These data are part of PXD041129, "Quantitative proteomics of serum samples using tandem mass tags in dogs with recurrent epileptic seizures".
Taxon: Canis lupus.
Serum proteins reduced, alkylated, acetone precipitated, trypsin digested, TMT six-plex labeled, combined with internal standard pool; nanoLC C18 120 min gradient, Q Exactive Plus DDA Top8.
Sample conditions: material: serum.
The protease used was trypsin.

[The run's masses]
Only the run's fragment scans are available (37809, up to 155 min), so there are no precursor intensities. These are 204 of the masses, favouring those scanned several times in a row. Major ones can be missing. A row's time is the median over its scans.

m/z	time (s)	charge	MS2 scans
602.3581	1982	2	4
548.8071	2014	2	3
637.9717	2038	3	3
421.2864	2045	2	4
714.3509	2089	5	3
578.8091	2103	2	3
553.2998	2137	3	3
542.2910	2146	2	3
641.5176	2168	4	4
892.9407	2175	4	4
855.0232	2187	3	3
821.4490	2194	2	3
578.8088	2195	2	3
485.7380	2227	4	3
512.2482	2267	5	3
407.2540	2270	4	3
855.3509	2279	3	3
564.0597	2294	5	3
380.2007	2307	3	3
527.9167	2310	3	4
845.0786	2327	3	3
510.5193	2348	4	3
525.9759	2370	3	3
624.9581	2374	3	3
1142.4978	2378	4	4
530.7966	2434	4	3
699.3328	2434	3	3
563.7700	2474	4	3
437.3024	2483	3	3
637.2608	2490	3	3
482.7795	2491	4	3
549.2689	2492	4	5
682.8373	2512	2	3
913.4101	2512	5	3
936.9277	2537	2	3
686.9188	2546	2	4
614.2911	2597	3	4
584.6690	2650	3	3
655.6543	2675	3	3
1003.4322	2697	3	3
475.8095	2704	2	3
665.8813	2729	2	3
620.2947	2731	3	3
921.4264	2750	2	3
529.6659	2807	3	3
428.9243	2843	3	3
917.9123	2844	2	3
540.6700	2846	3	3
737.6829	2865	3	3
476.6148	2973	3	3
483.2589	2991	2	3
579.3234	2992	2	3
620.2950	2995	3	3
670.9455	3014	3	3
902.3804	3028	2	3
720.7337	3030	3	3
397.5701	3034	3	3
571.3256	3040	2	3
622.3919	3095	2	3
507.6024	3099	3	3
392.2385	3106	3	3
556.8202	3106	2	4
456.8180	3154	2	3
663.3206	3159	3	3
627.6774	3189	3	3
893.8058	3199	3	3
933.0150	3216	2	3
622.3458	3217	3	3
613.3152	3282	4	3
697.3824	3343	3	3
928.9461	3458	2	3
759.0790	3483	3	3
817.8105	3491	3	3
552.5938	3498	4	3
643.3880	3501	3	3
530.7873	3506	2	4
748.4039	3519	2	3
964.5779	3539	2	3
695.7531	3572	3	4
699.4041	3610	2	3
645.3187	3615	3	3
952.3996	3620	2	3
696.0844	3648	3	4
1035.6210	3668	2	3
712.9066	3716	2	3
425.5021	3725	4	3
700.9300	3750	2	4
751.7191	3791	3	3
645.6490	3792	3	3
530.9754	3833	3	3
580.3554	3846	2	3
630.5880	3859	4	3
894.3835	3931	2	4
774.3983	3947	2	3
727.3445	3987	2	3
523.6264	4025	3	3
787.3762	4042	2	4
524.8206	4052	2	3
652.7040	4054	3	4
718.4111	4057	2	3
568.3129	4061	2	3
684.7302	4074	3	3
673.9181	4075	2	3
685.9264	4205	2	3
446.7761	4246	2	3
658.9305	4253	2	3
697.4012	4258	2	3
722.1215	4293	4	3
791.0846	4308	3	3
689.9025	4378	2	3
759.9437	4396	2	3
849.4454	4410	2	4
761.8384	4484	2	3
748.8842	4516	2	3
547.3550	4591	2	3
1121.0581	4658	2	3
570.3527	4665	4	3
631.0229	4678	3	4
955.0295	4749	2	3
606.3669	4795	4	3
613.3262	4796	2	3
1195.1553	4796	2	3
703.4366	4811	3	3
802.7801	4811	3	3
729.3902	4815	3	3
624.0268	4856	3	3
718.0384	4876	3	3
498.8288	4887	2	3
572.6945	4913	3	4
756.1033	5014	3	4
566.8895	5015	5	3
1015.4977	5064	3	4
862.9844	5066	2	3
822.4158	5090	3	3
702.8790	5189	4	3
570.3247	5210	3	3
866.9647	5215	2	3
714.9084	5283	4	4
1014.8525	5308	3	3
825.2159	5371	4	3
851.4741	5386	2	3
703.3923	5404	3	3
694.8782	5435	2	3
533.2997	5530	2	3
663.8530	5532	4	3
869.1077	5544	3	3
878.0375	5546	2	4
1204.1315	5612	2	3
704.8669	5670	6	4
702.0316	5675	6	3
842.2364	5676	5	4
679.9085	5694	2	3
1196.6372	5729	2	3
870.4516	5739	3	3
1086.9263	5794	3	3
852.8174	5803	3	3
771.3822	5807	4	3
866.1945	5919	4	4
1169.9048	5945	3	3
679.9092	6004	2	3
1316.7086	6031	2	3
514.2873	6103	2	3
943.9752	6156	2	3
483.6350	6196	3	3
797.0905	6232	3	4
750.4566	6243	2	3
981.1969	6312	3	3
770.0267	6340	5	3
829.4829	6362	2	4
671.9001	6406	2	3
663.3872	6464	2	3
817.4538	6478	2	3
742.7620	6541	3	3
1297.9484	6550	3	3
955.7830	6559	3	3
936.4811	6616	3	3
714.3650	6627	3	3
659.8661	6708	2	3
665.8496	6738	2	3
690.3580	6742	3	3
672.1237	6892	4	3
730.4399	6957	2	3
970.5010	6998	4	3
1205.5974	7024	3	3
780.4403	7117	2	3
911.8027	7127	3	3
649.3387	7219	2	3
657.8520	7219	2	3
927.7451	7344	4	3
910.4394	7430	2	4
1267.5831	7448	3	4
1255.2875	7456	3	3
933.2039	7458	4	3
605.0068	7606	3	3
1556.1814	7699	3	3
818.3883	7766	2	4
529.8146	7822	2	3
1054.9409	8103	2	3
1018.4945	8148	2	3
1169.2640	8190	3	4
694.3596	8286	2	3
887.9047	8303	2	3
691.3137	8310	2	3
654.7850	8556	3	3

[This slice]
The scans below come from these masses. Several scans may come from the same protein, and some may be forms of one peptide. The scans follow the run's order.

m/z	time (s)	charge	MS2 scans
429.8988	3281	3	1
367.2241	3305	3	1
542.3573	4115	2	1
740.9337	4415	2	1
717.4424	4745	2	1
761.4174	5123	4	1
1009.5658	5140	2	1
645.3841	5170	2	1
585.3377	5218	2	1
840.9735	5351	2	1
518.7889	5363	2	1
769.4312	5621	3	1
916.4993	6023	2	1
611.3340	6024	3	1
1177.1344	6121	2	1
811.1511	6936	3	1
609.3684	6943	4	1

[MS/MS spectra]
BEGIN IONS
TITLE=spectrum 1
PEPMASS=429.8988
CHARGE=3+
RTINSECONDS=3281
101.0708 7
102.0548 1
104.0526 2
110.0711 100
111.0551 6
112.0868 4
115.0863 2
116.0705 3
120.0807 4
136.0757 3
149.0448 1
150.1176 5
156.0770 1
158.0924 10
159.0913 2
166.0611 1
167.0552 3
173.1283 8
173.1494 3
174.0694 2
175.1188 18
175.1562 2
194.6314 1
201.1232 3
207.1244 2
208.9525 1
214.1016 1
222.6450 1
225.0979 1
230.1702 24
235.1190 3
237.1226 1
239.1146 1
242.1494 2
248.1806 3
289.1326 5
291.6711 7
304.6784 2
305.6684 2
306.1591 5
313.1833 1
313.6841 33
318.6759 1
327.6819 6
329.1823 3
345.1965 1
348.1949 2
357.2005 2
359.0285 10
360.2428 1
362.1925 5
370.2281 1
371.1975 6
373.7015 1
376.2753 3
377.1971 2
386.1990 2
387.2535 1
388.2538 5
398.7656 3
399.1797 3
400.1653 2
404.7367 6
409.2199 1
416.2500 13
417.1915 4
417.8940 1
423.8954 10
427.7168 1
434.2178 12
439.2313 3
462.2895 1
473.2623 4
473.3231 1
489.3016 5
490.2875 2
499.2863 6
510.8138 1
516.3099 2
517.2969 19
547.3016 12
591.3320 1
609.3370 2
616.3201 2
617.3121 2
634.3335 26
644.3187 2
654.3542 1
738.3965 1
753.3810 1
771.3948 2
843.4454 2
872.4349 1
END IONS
Peak assignments:
175.1188	y1
306.1591	y2
434.2178	y3
547.3016	y4
634.3335	y5
771.3948	y6
386.1990	y6 2+
872.4349	y7
416.2500	b1
517.2969	b2
654.3542	b3
327.6819	b3 2+
371.1975	b4 2+
158.0924	y1-NH3
289.1326	y2-NH3
417.1915	y3-NH3
616.3201	y5-H2O
617.3121	y5-NH3
753.3810	y6-H2O
377.1971	y6-H2O 2+
427.7168	y7-H2O 2+
499.2863	b2-H2O
318.6759	b3-H2O 2+
362.1925	b4-H2O 2+
388.2538	a1
489.3016	a2
423.8954	precursor-H2O 3+
173.1283	internal SL-CO
201.1232	internal SL
225.0979	internal HS
239.1146	internal TH
242.1494	internal LQ
329.1823	internal SLQ
439.2313	internal THSL
101.0708	imm Q
104.0526	imm M
110.0711	imm H
112.0868	imm R-NH3
159.0913	imm W
230.1702	intact tag
Likeliest peptide: (tmt)-WTHSLQMR
Assignment confidence: confident, 99%

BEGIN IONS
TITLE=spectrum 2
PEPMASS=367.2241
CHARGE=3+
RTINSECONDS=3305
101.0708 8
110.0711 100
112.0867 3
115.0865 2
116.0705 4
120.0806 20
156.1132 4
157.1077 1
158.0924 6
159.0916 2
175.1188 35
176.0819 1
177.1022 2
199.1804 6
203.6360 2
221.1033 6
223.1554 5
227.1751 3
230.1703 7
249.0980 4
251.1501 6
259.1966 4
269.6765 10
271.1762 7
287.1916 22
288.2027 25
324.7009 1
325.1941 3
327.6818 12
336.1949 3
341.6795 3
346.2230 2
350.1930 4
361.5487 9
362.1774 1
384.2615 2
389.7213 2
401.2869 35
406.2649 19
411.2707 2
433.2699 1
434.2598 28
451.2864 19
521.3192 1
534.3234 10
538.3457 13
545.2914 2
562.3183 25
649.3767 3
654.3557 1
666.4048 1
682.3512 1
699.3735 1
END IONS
Peak assignments:
175.1188	y1
288.2027	y2
401.2869	y3
538.3457	y4
269.6765	y4 2+
666.4048	y5
287.1916	b1
434.2598	b2
562.3183	b3
699.3735	b4
350.1930	b4 2+
157.1077	y1-H2O
158.0924	y1-NH3
271.1762	y2-NH3
384.2615	y3-NH3
521.3192	y4-NH3
649.3767	y5-NH3
325.1941	y5-NH3 2+
545.2914	b3-NH3
682.3512	b4-NH3
341.6795	b4-NH3 2+
259.1966	a1
406.2649	a2
534.3234	a3
361.5487	precursor-NH3 3+
199.1804	internal LL-CO
223.1554	internal HL-CO
227.1751	internal LL
251.1501	internal HL
101.0708	imm Q
110.0711	imm H
112.0867	imm R-NH3
120.0806	imm F
230.1703	intact tag
Likeliest peptide: (tmt)-GFQHLLR
Assignment confidence: confident, 99%

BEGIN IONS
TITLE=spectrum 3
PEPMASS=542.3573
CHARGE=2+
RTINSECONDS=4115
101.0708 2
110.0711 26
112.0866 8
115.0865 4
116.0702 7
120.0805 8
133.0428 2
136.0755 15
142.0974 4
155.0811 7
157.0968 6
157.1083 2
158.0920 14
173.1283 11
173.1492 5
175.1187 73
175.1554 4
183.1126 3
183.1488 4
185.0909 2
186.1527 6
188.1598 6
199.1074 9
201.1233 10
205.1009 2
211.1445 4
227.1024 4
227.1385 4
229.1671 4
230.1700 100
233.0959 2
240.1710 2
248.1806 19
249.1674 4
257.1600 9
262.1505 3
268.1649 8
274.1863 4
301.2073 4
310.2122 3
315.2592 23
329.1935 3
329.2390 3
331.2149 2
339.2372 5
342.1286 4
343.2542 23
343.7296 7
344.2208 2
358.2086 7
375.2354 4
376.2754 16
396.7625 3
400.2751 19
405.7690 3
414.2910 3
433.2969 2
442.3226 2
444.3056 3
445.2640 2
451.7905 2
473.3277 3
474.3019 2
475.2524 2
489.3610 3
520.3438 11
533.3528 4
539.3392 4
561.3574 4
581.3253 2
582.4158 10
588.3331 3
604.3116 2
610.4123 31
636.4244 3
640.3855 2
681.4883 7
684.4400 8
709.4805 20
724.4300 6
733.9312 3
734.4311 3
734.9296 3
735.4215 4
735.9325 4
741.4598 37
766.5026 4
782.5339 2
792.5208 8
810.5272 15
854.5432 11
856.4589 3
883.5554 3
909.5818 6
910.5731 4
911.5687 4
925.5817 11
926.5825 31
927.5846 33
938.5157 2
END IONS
Peak assignments:
175.1187	y1
274.1863	y2
375.2354	y3
474.3019	y4
684.4400	y6
741.4598	y7
343.2542	b1
400.2751	b2
610.4123	b4
709.4805	b5
810.5272	b6
157.1083	y1-H2O
158.0920	y1-NH3
257.1600	y2-NH3
358.2086	y3-NH3
724.4300	y7-NH3
792.5208	b6-H2O
315.2592	a1
582.4158	a4
681.4883	a5
782.5339	a6
533.3528	precursor-H2O 2+
268.1649	internal GPL
310.2122	internal PLV
112.0866	imm R-NH3
230.1700	intact tag
Likeliest peptide: (tmt)-IGPLVTVR
Assignment confidence: confident, 99%

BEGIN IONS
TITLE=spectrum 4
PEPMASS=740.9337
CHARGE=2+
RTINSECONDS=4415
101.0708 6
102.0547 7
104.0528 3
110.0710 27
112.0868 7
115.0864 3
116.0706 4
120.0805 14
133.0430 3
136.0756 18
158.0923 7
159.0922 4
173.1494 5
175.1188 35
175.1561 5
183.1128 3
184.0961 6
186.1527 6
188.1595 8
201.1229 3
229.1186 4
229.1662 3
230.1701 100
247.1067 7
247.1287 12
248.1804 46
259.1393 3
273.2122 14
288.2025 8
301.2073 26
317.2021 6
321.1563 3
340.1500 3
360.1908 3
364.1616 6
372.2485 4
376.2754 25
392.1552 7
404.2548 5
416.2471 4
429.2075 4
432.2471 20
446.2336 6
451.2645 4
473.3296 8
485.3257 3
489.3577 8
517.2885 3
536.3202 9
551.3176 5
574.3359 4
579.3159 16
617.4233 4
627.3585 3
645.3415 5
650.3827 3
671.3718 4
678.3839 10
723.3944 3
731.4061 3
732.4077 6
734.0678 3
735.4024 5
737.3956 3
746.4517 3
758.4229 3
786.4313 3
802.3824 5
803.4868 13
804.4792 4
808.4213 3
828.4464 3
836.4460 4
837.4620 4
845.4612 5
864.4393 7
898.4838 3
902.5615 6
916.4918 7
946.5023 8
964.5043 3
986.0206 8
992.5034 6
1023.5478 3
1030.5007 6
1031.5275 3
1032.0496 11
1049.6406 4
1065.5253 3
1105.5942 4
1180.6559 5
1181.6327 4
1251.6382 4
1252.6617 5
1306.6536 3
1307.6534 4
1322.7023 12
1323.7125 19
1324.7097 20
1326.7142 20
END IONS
Peak assignments:
376.2754	y1
489.3577	y2
617.4233	y3
746.4517	y4
803.4868	y5
902.5615	y6
1180.6559	y8
301.2073	b1
432.2471	b2
579.3159	b3
678.3839	b4
735.4024	b5
864.4393	b6
992.5034	b7
1105.5942	b8
273.2122	a1
404.2548	a2
551.3176	a3
732.4077	precursor-NH3 2+
101.0708	imm Q
102.0547	imm E
104.0528	imm M
120.0805	imm F
230.1701	intact tag
Likeliest peptide: (tmt)-AMFVGEQLK(tmt)
Assignment confidence: confident, 99%

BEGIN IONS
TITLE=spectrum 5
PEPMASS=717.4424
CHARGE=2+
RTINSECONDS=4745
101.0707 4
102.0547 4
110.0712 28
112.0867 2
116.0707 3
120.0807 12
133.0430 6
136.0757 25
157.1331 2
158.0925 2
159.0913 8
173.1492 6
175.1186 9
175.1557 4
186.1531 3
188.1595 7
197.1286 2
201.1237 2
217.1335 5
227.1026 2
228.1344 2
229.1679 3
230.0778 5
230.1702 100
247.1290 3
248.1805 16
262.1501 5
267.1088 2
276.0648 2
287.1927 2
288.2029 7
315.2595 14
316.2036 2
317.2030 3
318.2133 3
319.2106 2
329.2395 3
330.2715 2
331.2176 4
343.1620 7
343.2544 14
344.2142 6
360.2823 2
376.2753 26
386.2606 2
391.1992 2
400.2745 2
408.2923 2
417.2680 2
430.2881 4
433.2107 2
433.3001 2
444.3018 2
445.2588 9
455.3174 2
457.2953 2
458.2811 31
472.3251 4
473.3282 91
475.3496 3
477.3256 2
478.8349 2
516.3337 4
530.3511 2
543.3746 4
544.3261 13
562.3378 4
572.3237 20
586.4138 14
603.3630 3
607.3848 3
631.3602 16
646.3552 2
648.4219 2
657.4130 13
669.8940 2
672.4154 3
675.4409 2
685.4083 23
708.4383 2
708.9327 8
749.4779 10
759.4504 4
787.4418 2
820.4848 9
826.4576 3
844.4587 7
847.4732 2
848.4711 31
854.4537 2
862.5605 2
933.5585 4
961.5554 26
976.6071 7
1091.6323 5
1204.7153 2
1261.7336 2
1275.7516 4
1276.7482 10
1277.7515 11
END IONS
Peak assignments:
376.2753	y1
473.3282	y2
586.4138	y3
749.4779	y4
862.5605	y5
976.6071	y6
1091.6323	y7
343.2544	b1
458.2811	b2
572.3237	b3
685.4083	b4
848.4711	b5
961.5554	b6
455.3174	y2-H2O
315.2595	a1
430.2881	a2
544.3261	a3
657.4130	a4
933.5585	a6
708.4383	precursor-H2O 2+
708.9327	precursor-NH3 2+
228.1344	internal NL
230.0778	internal DN
343.1620	internal DNL
391.1992	internal NLY
136.0757	imm Y
230.1702	intact tag
Likeliest peptide: (tmt)-IDNLYLPK(tmt)
Assignment confidence: confident, 99%

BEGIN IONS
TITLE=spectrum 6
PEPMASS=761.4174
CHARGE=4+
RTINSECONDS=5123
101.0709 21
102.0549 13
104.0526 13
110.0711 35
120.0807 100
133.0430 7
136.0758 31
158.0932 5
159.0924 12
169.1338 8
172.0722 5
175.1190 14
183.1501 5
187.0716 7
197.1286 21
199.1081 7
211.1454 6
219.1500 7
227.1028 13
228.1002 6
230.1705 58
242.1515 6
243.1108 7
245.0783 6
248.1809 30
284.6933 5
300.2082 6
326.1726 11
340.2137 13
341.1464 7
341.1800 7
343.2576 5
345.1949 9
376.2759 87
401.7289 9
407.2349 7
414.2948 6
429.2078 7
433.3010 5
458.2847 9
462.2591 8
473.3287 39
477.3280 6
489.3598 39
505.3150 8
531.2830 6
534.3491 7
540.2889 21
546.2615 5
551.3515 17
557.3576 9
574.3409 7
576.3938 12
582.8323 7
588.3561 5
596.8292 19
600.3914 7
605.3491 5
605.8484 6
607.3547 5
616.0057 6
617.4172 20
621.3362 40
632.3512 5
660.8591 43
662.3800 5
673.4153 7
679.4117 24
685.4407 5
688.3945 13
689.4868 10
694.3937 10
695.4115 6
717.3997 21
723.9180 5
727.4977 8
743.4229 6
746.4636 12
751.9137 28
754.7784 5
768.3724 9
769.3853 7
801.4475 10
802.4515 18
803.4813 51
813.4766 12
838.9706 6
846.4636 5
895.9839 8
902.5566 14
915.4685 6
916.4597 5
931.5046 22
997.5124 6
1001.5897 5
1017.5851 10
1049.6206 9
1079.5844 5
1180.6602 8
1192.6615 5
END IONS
Peak assignments:
376.2759	y1
489.3598	y2
617.4172	y3
746.4636	y4
803.4813	y5
902.5566	y6
1049.6206	y7
1180.6602	y8
414.2948	b2
551.3515	b3
679.4117	b4
340.2137	b4 2+
1079.5844	b8
540.2889	b8 2+
1192.6615	b9
596.8292	b9 2+
660.8591	b10 2+
717.3997	b11 2+
838.9706	b14 2+
895.9839	b15 2+
931.5046	b16 2+
600.3914	y3-NH3
662.3800	b4-NH3
846.4636	b6-NH3
531.2830	b8-H2O 2+
751.9137	b12-H2O 2+
801.4475	b13-H2O 2+
172.0722	internal GN
187.0716	internal GE
242.1515	internal LQ
243.1108	internal GNA
101.0709	imm Q
102.0549	imm E
104.0526	imm M
110.0711	imm H
120.0807	imm F
230.1705	intact tag
Likeliest peptide: (tmt)-ALHQPSSELQLSVGNAMFVGEQLK(tmt) with an M+1 precursor
Assignment confidence: confident, 99%

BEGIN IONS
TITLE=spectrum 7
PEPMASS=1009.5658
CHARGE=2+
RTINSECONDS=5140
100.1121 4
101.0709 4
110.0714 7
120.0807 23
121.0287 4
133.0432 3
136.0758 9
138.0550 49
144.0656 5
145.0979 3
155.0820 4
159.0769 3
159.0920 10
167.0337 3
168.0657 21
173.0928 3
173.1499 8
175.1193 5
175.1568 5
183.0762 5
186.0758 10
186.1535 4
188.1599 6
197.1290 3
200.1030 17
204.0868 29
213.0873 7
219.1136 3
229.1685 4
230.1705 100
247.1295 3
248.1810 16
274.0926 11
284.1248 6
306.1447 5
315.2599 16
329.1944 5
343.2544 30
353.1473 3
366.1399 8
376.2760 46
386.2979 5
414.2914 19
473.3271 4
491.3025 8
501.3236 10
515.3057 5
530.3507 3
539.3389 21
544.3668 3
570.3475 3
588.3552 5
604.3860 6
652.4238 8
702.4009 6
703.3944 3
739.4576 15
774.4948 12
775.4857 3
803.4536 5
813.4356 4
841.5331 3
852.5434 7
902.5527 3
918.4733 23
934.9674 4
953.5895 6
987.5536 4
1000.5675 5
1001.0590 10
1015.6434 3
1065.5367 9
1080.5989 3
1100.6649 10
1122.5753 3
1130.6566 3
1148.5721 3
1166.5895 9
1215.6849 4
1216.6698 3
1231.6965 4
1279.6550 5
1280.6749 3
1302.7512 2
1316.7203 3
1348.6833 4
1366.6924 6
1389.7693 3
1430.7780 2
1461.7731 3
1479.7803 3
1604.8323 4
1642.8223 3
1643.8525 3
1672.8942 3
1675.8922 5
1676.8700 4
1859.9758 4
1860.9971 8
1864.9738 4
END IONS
Peak assignments:
376.2760	y1
539.3389	y2
652.4238	y3
739.4576	y4
852.5434	y5
953.5895	y6
1100.6649	y7
1215.6849	y8
1316.7203	y9
1430.7780	y10
1604.8323	y12
1675.8922	y13
343.2544	b1
414.2914	b2
501.3236	b3
588.3552	b4
702.4009	b5
803.4536	b6
918.4733	b7
1065.5367	b8
1166.5895	b9
1279.6550	b10
1366.6924	b11
1479.7803	b12
1642.8223	b13
570.3475	b4-H2O
1148.5721	b9-H2O
1348.6833	b11-H2O
1461.7731	b12-H2O
315.2599	a1
386.2979	a2
473.3271	a3
1000.5675	precursor-H2O 2+
1001.0590	precursor-NH3 2+
159.0769	internal AS
120.0807	imm F
136.0758	imm Y
230.1705	intact tag
Likeliest peptide: (tmt)-LASSNTDFTLSLYK(tmt)
Assignment confidence: confident, 99%

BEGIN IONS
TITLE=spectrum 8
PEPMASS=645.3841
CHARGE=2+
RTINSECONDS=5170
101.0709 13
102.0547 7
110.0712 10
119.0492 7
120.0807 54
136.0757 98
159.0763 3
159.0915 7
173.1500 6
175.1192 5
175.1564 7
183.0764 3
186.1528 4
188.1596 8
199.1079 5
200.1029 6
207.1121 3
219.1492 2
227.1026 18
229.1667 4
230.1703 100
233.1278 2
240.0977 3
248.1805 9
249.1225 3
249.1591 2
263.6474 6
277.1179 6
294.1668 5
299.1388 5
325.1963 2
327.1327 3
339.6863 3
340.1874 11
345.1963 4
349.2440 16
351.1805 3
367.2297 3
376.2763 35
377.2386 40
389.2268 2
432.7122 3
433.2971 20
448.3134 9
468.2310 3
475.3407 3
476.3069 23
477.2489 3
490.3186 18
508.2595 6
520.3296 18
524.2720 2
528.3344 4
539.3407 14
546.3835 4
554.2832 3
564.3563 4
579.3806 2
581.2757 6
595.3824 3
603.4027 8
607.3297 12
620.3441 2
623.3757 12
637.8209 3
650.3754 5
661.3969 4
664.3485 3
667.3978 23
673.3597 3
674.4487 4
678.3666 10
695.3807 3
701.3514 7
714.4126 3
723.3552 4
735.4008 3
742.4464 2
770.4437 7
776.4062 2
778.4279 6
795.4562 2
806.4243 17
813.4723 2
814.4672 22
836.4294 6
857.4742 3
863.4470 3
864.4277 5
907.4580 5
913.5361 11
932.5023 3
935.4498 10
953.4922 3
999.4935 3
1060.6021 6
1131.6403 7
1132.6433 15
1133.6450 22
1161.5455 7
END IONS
Peak assignments:
376.2763	y1
433.2971	y2
520.3296	y3
667.3978	y4
814.4672	y5
913.5361	y6
377.2386	b1
476.3069	b2
623.3757	b3
770.4437	b4
857.4742	b5
650.3754	y4-NH3
325.1963	y4-H2O 2+
349.2440	a1
448.3134	a2
595.3824	a3
742.4464	a4
120.0807	imm F
230.1703	intact tag
Likeliest peptide: (tmt)-FVFFSGK(tmt)
Assignment confidence: confident, 99%

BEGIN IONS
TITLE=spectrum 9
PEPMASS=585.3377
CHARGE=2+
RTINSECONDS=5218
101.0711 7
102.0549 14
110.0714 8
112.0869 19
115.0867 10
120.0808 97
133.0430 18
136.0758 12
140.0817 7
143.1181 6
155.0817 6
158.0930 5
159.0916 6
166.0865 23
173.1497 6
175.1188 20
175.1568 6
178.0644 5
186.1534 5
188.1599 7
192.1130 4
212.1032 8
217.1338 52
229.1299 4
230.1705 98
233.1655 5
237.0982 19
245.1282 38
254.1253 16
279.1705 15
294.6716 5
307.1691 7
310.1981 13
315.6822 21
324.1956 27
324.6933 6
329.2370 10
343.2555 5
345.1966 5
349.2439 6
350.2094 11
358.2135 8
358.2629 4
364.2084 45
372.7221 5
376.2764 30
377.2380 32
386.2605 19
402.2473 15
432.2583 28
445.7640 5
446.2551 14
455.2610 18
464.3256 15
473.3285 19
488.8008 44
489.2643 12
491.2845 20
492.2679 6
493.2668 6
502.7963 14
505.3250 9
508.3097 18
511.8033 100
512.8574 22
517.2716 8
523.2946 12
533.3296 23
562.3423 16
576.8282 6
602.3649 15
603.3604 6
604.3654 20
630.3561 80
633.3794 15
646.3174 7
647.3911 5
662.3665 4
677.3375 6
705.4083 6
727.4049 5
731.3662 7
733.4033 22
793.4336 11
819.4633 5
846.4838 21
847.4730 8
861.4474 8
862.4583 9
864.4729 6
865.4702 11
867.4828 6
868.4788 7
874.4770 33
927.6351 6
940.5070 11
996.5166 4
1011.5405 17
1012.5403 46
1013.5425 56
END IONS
Peak assignments:
166.0865	y1
279.1705	y2
523.2946	y4
793.4336	y6
377.2380	b1
491.2845	b2
647.3911	b3
372.7221	b4 2+
446.2551	b5 2+
502.7963	b6 2+
662.3665	y5-NH3
630.3561	b3-NH3
727.4049	b4-NH3
364.2084	b4-NH3 2+
874.4770	b5-NH3
349.2439	a1
576.8282	precursor-NH3 2+
358.2135	internal PFL
112.0869	imm R-NH3
120.0808	imm F
230.1705	intact tag
Likeliest peptide: (tmt)-FNRPFLF
Assignment confidence: fairly confident, 95%

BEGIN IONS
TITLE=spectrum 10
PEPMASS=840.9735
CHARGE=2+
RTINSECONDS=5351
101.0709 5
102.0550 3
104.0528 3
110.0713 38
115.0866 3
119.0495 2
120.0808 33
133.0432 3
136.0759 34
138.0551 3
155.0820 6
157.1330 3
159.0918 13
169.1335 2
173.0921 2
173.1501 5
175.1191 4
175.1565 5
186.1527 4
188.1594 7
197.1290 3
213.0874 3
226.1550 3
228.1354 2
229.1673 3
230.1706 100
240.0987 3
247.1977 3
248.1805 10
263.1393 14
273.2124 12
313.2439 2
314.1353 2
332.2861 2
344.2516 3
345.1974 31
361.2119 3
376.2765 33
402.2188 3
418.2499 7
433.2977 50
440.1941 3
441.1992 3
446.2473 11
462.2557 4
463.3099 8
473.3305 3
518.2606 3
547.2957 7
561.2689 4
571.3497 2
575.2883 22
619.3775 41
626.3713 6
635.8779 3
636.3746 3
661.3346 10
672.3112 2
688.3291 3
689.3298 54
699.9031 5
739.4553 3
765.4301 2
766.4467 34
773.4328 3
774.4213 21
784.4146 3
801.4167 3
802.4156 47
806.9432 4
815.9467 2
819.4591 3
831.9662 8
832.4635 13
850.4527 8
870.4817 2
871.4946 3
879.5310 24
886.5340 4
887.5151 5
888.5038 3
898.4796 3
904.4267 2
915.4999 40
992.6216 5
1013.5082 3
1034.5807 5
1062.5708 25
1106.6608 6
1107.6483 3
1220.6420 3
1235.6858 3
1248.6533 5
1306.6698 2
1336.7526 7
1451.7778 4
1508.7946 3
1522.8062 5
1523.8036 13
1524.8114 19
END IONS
Peak assignments:
376.2765	y1
433.2977	y2
619.3775	y3
766.4467	y4
879.5310	y5
992.6216	y6
1106.6608	y7
1336.7526	y9
345.1974	b1
446.2473	b2
575.2883	b3
689.3298	b4
802.4156	b5
915.4999	b6
1062.5708	b7
1248.6533	b8
672.3112	b4-NH3
898.4796	b6-NH3
418.2499	a2
547.2957	a3
661.3346	a4
774.4213	a5
1034.5807	a7
831.9662	precursor-H2O 2+
832.4635	precursor-NH3 2+
228.1354	internal NI
102.0550	imm E
120.0808	imm F
159.0918	imm W
230.1706	intact tag
Likeliest peptide: (tmt)-DTENILFWGK(tmt)
Assignment confidence: confident, 99%

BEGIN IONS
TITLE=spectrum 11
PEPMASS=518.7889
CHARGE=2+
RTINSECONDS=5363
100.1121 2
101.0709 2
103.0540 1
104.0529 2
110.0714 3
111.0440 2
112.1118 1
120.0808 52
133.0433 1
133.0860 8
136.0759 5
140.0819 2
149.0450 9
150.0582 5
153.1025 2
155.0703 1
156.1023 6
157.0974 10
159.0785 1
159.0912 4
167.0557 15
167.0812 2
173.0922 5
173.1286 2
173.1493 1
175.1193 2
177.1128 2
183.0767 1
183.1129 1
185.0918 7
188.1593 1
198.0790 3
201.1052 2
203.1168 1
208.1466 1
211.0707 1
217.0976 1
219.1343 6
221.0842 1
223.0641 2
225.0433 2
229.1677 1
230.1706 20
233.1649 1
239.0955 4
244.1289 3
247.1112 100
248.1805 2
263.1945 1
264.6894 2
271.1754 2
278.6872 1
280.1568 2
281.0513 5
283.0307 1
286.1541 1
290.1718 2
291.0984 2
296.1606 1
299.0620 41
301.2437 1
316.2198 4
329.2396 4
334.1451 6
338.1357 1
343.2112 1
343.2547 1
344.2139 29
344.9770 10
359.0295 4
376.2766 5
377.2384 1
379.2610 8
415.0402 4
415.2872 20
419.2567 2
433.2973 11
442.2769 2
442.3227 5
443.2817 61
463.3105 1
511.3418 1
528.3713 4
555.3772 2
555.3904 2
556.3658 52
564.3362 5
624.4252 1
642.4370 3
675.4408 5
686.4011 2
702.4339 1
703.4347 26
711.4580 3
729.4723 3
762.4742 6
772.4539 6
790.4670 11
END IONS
Peak assignments:
150.0582	y1
247.1112	y2
334.1451	y3
344.2139	b1
443.2817	b2
556.3658	b3
703.4347	b4
790.4670	b5
686.4011	b4-NH3
772.4539	b5-H2O
316.2198	a1
415.2872	a2
528.3713	a3
675.4408	a4
762.4742	a5
157.0974	internal SP-CO
167.0812	internal SP-H2O
185.0918	internal SP
104.0529	imm M
120.0808	imm F
230.1706	intact tag
Likeliest peptide: (tmt)-NVIFSPM
Assignment confidence: fairly confident, 95%

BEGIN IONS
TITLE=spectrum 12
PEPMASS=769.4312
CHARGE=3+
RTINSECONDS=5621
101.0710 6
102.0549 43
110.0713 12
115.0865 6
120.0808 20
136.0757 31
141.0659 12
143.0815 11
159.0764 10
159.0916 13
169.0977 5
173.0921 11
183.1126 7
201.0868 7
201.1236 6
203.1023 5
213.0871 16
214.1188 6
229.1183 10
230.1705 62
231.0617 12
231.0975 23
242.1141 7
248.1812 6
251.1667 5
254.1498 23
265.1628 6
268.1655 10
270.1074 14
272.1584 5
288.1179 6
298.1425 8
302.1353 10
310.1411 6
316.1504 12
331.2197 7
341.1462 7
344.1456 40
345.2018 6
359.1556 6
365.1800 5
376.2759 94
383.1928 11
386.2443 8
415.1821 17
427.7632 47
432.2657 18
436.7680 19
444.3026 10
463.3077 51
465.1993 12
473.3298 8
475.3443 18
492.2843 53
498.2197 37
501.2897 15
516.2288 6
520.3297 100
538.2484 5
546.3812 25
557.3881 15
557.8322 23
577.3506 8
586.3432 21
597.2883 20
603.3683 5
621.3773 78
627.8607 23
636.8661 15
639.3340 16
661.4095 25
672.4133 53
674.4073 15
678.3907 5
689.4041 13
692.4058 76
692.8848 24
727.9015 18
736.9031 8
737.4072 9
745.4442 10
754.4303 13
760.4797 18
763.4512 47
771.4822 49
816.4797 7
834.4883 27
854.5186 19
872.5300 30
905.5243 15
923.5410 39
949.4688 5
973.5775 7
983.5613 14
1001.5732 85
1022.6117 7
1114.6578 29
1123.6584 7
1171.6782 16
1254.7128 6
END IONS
Peak assignments:
376.2759	y1
463.3077	y2
520.3297	y3
621.3773	y4
763.4512	y6
834.4883	y7
905.5243	y8
331.2197	b1
444.3026	b2
557.3881	b3
672.4133	b4
771.4822	b5
872.5300	b6
1001.5732	b7
1114.6578	b8
1171.6782	b9
603.3683	y4-H2O
674.4073	y5-H2O
745.4442	y6-H2O
816.4797	y7-H2O
854.5186	b6-H2O
983.5613	b7-H2O
1254.7128	b10-H2O
973.5775	a7
115.0865	internal AA-CO
141.0659	internal GT-H2O
143.0815	internal AA
159.0764	internal GT
173.0921	internal AT
183.1126	internal VT-H2O
201.0868	internal EA
201.1236	internal VT
203.1023	internal TE-CO
213.0871	internal TE-H2O
214.1188	internal AAA
229.1183	internal LD
231.0975	internal TE
254.1498	internal LGT-H2O
270.1074	internal GTE-H2O
272.1584	internal LGT
288.1179	internal GTE
298.1425	internal DVT-H2O
302.1353	internal TEA
316.1504	internal DVT
359.1556	internal GTEA
102.0549	imm E
230.1705	intact tag
Likeliest peptide: (tmt)-TLLDVTELGTEAAAATGSK(tmt)
Assignment confidence: confident, 99%

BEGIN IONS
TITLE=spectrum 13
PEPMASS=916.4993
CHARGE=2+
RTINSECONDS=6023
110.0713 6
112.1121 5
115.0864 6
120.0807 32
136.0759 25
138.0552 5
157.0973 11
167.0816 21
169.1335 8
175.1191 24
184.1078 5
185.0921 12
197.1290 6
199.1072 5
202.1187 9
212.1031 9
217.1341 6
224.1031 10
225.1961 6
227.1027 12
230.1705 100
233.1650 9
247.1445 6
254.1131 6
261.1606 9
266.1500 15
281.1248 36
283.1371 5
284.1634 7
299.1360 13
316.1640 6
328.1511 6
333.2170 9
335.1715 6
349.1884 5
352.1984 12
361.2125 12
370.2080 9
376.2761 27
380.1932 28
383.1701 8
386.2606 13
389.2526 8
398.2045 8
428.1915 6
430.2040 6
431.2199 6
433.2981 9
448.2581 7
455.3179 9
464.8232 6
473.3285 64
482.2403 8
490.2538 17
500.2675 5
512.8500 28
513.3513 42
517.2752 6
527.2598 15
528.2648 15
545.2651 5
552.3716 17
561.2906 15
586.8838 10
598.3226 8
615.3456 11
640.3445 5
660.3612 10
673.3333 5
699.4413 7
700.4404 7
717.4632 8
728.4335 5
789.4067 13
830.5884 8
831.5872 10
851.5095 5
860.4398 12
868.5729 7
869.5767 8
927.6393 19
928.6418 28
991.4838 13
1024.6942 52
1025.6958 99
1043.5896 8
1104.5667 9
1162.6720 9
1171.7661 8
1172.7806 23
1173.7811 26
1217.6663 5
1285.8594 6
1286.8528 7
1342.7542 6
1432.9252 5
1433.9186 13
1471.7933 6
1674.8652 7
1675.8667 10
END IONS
Peak assignments:
175.1191	y1
389.2526	y3
615.3456	y5
728.4335	y6
1043.5896	y9
1342.7542	y12
1471.7933	y13
361.2125	b1
490.2538	b2
561.2906	b3
660.3612	b4
789.4067	b5
860.4398	b6
991.4838	b7
1104.5667	b8
1217.6663	b9
598.3226	y5-NH3
333.2170	a1
230.1705	intact tag
Likeliest peptide: (tmt)-MEAVEAMLLPETLR
Assignment confidence: fairly confident, 90%

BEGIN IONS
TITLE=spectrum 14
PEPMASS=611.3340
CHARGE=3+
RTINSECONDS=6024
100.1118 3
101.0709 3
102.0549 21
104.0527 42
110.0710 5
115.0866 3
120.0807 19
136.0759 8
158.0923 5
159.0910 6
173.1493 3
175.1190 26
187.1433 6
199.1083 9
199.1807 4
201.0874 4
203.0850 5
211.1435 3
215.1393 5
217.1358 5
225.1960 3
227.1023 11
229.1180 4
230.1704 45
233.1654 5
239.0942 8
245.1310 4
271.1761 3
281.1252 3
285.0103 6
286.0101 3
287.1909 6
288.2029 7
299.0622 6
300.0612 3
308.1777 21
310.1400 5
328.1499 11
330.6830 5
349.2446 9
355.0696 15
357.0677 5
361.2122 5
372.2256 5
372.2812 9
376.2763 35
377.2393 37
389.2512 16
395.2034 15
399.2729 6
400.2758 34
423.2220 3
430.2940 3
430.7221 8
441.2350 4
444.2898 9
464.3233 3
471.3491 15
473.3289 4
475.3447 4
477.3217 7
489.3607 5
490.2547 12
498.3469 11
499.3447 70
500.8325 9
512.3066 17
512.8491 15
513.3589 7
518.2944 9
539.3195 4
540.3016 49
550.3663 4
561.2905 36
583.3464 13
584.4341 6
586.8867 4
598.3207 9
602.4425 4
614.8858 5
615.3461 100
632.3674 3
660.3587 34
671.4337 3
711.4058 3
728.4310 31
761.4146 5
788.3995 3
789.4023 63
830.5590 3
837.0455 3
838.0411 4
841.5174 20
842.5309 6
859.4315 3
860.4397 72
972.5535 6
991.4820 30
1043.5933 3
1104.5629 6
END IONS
The same neutral mass as scan 13, in a different charge state and at about the same time. The peaks in common include that scan's b6, b7, b8, y1, y3, y5, y6 and y9.
Peak assignments:
175.1190	y1
288.2029	y2
389.2512	y3
518.2944	y4
615.3461	y5
308.1777	y5 2+
728.4310	y6
841.5174	y7
972.5535	y8
1043.5933	y9
361.2122	b1
490.2547	b2
561.2905	b3
660.3587	b4
789.4023	b5
860.4397	b6
991.4820	b7
1104.5629	b8
158.0923	y1-NH3
271.1761	y2-NH3
372.2256	y3-NH3
598.3207	y5-NH3
711.4058	y6-NH3
632.3674	a4
187.1433	internal TL-CO
199.1083	internal PE-CO
201.0874	internal EA
203.0850	internal AM
211.1435	internal LP
215.1393	internal TL
217.1358	internal ML-CO
227.1023	internal PE
229.1180	internal VE
245.1310	internal ML
310.1400	internal PET-H2O
328.1499	internal PET
441.2350	internal LPET
102.0549	imm E
104.0527	imm M
230.1704	intact tag
Likeliest peptide: (tmt)-MEAVEAMLLPETLR
Assignment confidence: confident, 99%

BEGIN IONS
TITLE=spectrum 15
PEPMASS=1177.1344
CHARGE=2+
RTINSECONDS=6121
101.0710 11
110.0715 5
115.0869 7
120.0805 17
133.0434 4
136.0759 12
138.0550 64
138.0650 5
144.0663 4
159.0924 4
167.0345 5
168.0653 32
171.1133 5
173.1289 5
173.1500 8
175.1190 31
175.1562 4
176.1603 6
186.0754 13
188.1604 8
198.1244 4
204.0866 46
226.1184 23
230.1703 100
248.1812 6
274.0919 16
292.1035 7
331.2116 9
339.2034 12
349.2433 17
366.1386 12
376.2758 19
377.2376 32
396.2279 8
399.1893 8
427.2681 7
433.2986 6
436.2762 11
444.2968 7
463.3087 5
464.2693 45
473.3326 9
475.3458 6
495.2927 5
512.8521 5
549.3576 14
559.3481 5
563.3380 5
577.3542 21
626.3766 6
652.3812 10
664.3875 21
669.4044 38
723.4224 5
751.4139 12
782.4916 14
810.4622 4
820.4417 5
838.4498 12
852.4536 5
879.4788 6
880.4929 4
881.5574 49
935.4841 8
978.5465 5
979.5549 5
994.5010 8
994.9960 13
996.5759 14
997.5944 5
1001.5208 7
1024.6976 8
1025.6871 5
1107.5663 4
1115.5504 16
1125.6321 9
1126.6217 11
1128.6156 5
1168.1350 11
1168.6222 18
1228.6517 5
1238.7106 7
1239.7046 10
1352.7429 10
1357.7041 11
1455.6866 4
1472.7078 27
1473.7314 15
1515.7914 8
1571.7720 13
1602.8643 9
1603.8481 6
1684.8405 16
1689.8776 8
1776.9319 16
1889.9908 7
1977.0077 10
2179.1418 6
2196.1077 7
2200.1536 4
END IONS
Peak assignments:
175.1190	y1
331.2116	y3
444.2968	y4
669.4044	y6
782.4916	y7
881.5574	y8
996.5759	y9
1125.6321	y10
1238.7106	y11
1352.7429	y12
1515.7914	y13
1602.8643	y14
1689.8776	y15
1776.9319	y16
1889.9908	y17
1977.0077	y18
377.2376	b1
464.2693	b2
577.3542	b3
664.3875	b4
751.4139	b5
838.4498	b6
1001.5208	b7
1115.5504	b8
1228.6517	b9
1357.7041	b10
1472.7078	b11
1571.7720	b12
1684.8405	b13
2179.1418	b18
427.2681	y4-NH3
652.3812	y6-NH3
979.5549	y9-NH3
559.3481	b3-H2O
820.4417	b6-H2O
1455.6866	b11-NH3
349.2433	a1
436.2762	a2
549.3576	a3
723.4224	a5
1168.1350	precursor-H2O 2+
1168.6222	precursor-NH3 2+
171.1133	internal LG
198.1244	internal PQ-CO
226.1184	internal PQ
339.2034	internal LPQ
495.2927	internal PQLGV
101.0710	imm Q
120.0805	imm F
136.0759	imm Y
230.1703	intact tag
1239.7046	y11 isotope
Likeliest peptide: (tmt)-FSISSSYNLEDVLPQLGVR
Assignment confidence: confident, 99%

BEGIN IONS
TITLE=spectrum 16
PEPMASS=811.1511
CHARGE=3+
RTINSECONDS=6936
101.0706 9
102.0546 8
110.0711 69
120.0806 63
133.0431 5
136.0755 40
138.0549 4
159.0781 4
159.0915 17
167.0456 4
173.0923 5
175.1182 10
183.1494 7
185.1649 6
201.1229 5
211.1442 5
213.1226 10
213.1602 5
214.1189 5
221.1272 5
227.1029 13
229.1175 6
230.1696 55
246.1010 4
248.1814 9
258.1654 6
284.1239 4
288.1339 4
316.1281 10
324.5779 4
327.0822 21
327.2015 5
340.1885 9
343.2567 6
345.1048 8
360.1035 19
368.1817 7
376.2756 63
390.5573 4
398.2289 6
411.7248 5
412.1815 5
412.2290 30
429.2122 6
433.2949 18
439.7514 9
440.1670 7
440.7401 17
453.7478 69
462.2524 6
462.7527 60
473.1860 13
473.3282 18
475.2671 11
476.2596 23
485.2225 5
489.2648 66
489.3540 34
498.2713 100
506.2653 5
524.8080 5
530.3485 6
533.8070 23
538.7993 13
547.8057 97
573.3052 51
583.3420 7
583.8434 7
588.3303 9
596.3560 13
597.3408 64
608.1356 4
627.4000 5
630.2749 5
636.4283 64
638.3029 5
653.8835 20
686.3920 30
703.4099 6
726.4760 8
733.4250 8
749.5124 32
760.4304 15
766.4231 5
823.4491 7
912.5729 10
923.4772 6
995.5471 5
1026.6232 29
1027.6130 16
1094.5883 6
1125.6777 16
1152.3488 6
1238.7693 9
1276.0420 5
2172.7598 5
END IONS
Peak assignments:
376.2756	y1
489.3540	y2
636.4283	y3
749.5124	y4
912.5729	y5
1026.6232	y6
1125.6777	y7
1238.7693	y8
573.3052	b3
686.3920	b4
823.4491	b5
412.2290	b5 2+
462.7527	b6 2+
995.5471	b7
498.2713	b7 2+
547.8057	b8 2+
597.3408	b9 2+
653.8835	b10 2+
703.4099	b11 2+
760.4304	b12 2+
453.7478	b6-H2O 2+
489.2648	b7-H2O 2+
538.7993	b8-H2O 2+
588.3303	b9-H2O 2+
173.0923	internal TA
185.1649	internal VL-CO
201.1229	internal LD-CO
213.1602	internal VL
214.1189	internal VN
229.1175	internal LD
327.2015	internal LVN
110.0711	imm H
120.0806	imm F
136.0755	imm Y
230.1696	intact tag
Likeliest peptide: (tmt)-DLDLHTAVVLVNYIFLK(tmt)
Assignment confidence: confident, 99%

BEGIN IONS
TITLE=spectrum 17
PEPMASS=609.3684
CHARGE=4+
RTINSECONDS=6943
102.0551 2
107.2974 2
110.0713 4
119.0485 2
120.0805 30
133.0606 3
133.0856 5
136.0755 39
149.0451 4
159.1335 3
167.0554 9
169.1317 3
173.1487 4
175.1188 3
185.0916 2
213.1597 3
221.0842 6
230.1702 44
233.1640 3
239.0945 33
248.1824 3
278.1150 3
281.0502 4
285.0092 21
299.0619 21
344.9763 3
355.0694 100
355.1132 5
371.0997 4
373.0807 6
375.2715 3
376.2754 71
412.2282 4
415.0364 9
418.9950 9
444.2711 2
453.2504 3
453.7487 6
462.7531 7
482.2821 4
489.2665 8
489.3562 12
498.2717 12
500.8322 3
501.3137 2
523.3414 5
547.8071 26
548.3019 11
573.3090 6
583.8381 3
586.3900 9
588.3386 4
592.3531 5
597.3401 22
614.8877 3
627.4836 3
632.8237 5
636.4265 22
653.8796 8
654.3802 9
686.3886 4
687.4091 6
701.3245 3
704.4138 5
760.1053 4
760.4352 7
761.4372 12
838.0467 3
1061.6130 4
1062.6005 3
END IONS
Peak assignments:
376.2754	y1
489.3562	y2
636.4265	y3
573.3090	b3
686.3886	b4
412.2282	b5 2+
462.7531	b6 2+
498.2717	b7 2+
547.8071	b8 2+
597.3401	b9 2+
653.8796	b10 2+
760.4352	b12 2+
453.7487	b6-H2O 2+
489.2665	b7-H2O 2+
588.3386	b9-H2O 2+
213.1597	internal VL
278.1150	internal NY
110.0713	imm H
120.0805	imm F
136.0755	imm Y
230.1702	intact tag
654.3802	b10 2+ isotope
Likeliest peptide: (tmt)-DLDLHTAVVLVNYIFLK(tmt) with an M+3 precursor
Assignment confidence: confident, 99%

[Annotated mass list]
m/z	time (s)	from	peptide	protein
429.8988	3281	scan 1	(tmt)-WTHSLQMR	SERPINA3
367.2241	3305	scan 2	(tmt)-GFQHLLR	SERPINA3
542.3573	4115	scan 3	(tmt)-IGPLVTVR	SERPINA3
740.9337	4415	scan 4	(tmt)-AMFVGEQLK(tmt)	SERPINA3
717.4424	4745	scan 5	(tmt)-IDNLYLPK(tmt)	SERPINA3
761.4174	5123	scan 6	(tmt)-ALHQPSSELQLSVGNAMFVGEQLK(tmt) with an M+1 precursor	SERPINA3
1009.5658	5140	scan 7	(tmt)-LASSNTDFTLSLYK(tmt)	SERPINA3
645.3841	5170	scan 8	(tmt)-FVFFSGK(tmt)	a variant or close relative of SERPINA3
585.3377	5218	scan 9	(tmt)-FNRPFLF	SERPINA3
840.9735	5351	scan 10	(tmt)-DTENILFWGK(tmt)	SERPINA3
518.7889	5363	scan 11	(tmt)-NVIFSPM	SERPINA3
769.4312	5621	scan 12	(tmt)-TLLDVTELGTEAAAATGSK(tmt)	SERPINA3
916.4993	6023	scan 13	(tmt)-MEAVEAMLLPETLR	SERPINA3
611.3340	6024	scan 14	(tmt)-MEAVEAMLLPETLR	SERPINA3
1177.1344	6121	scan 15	(tmt)-FSISSSYNLEDVLPQLGVR	SERPINA3
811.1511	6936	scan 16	(tmt)-DLDLHTAVVLVNYIFLK(tmt)	SERPINA3
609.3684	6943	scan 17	(tmt)-DLDLHTAVVLVNYIFLK(tmt) with an M+3 precursor	SERPINA3

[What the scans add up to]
- Scans 1, 2, 3, 4, 5, 6, 7, 8, 9, 10, 11, 12, 13, 14, 15, 16 and 17: 15 peptides of Serpin family A member 3 (SERPINA3, A0A8P0NIS8) or of its close relatives.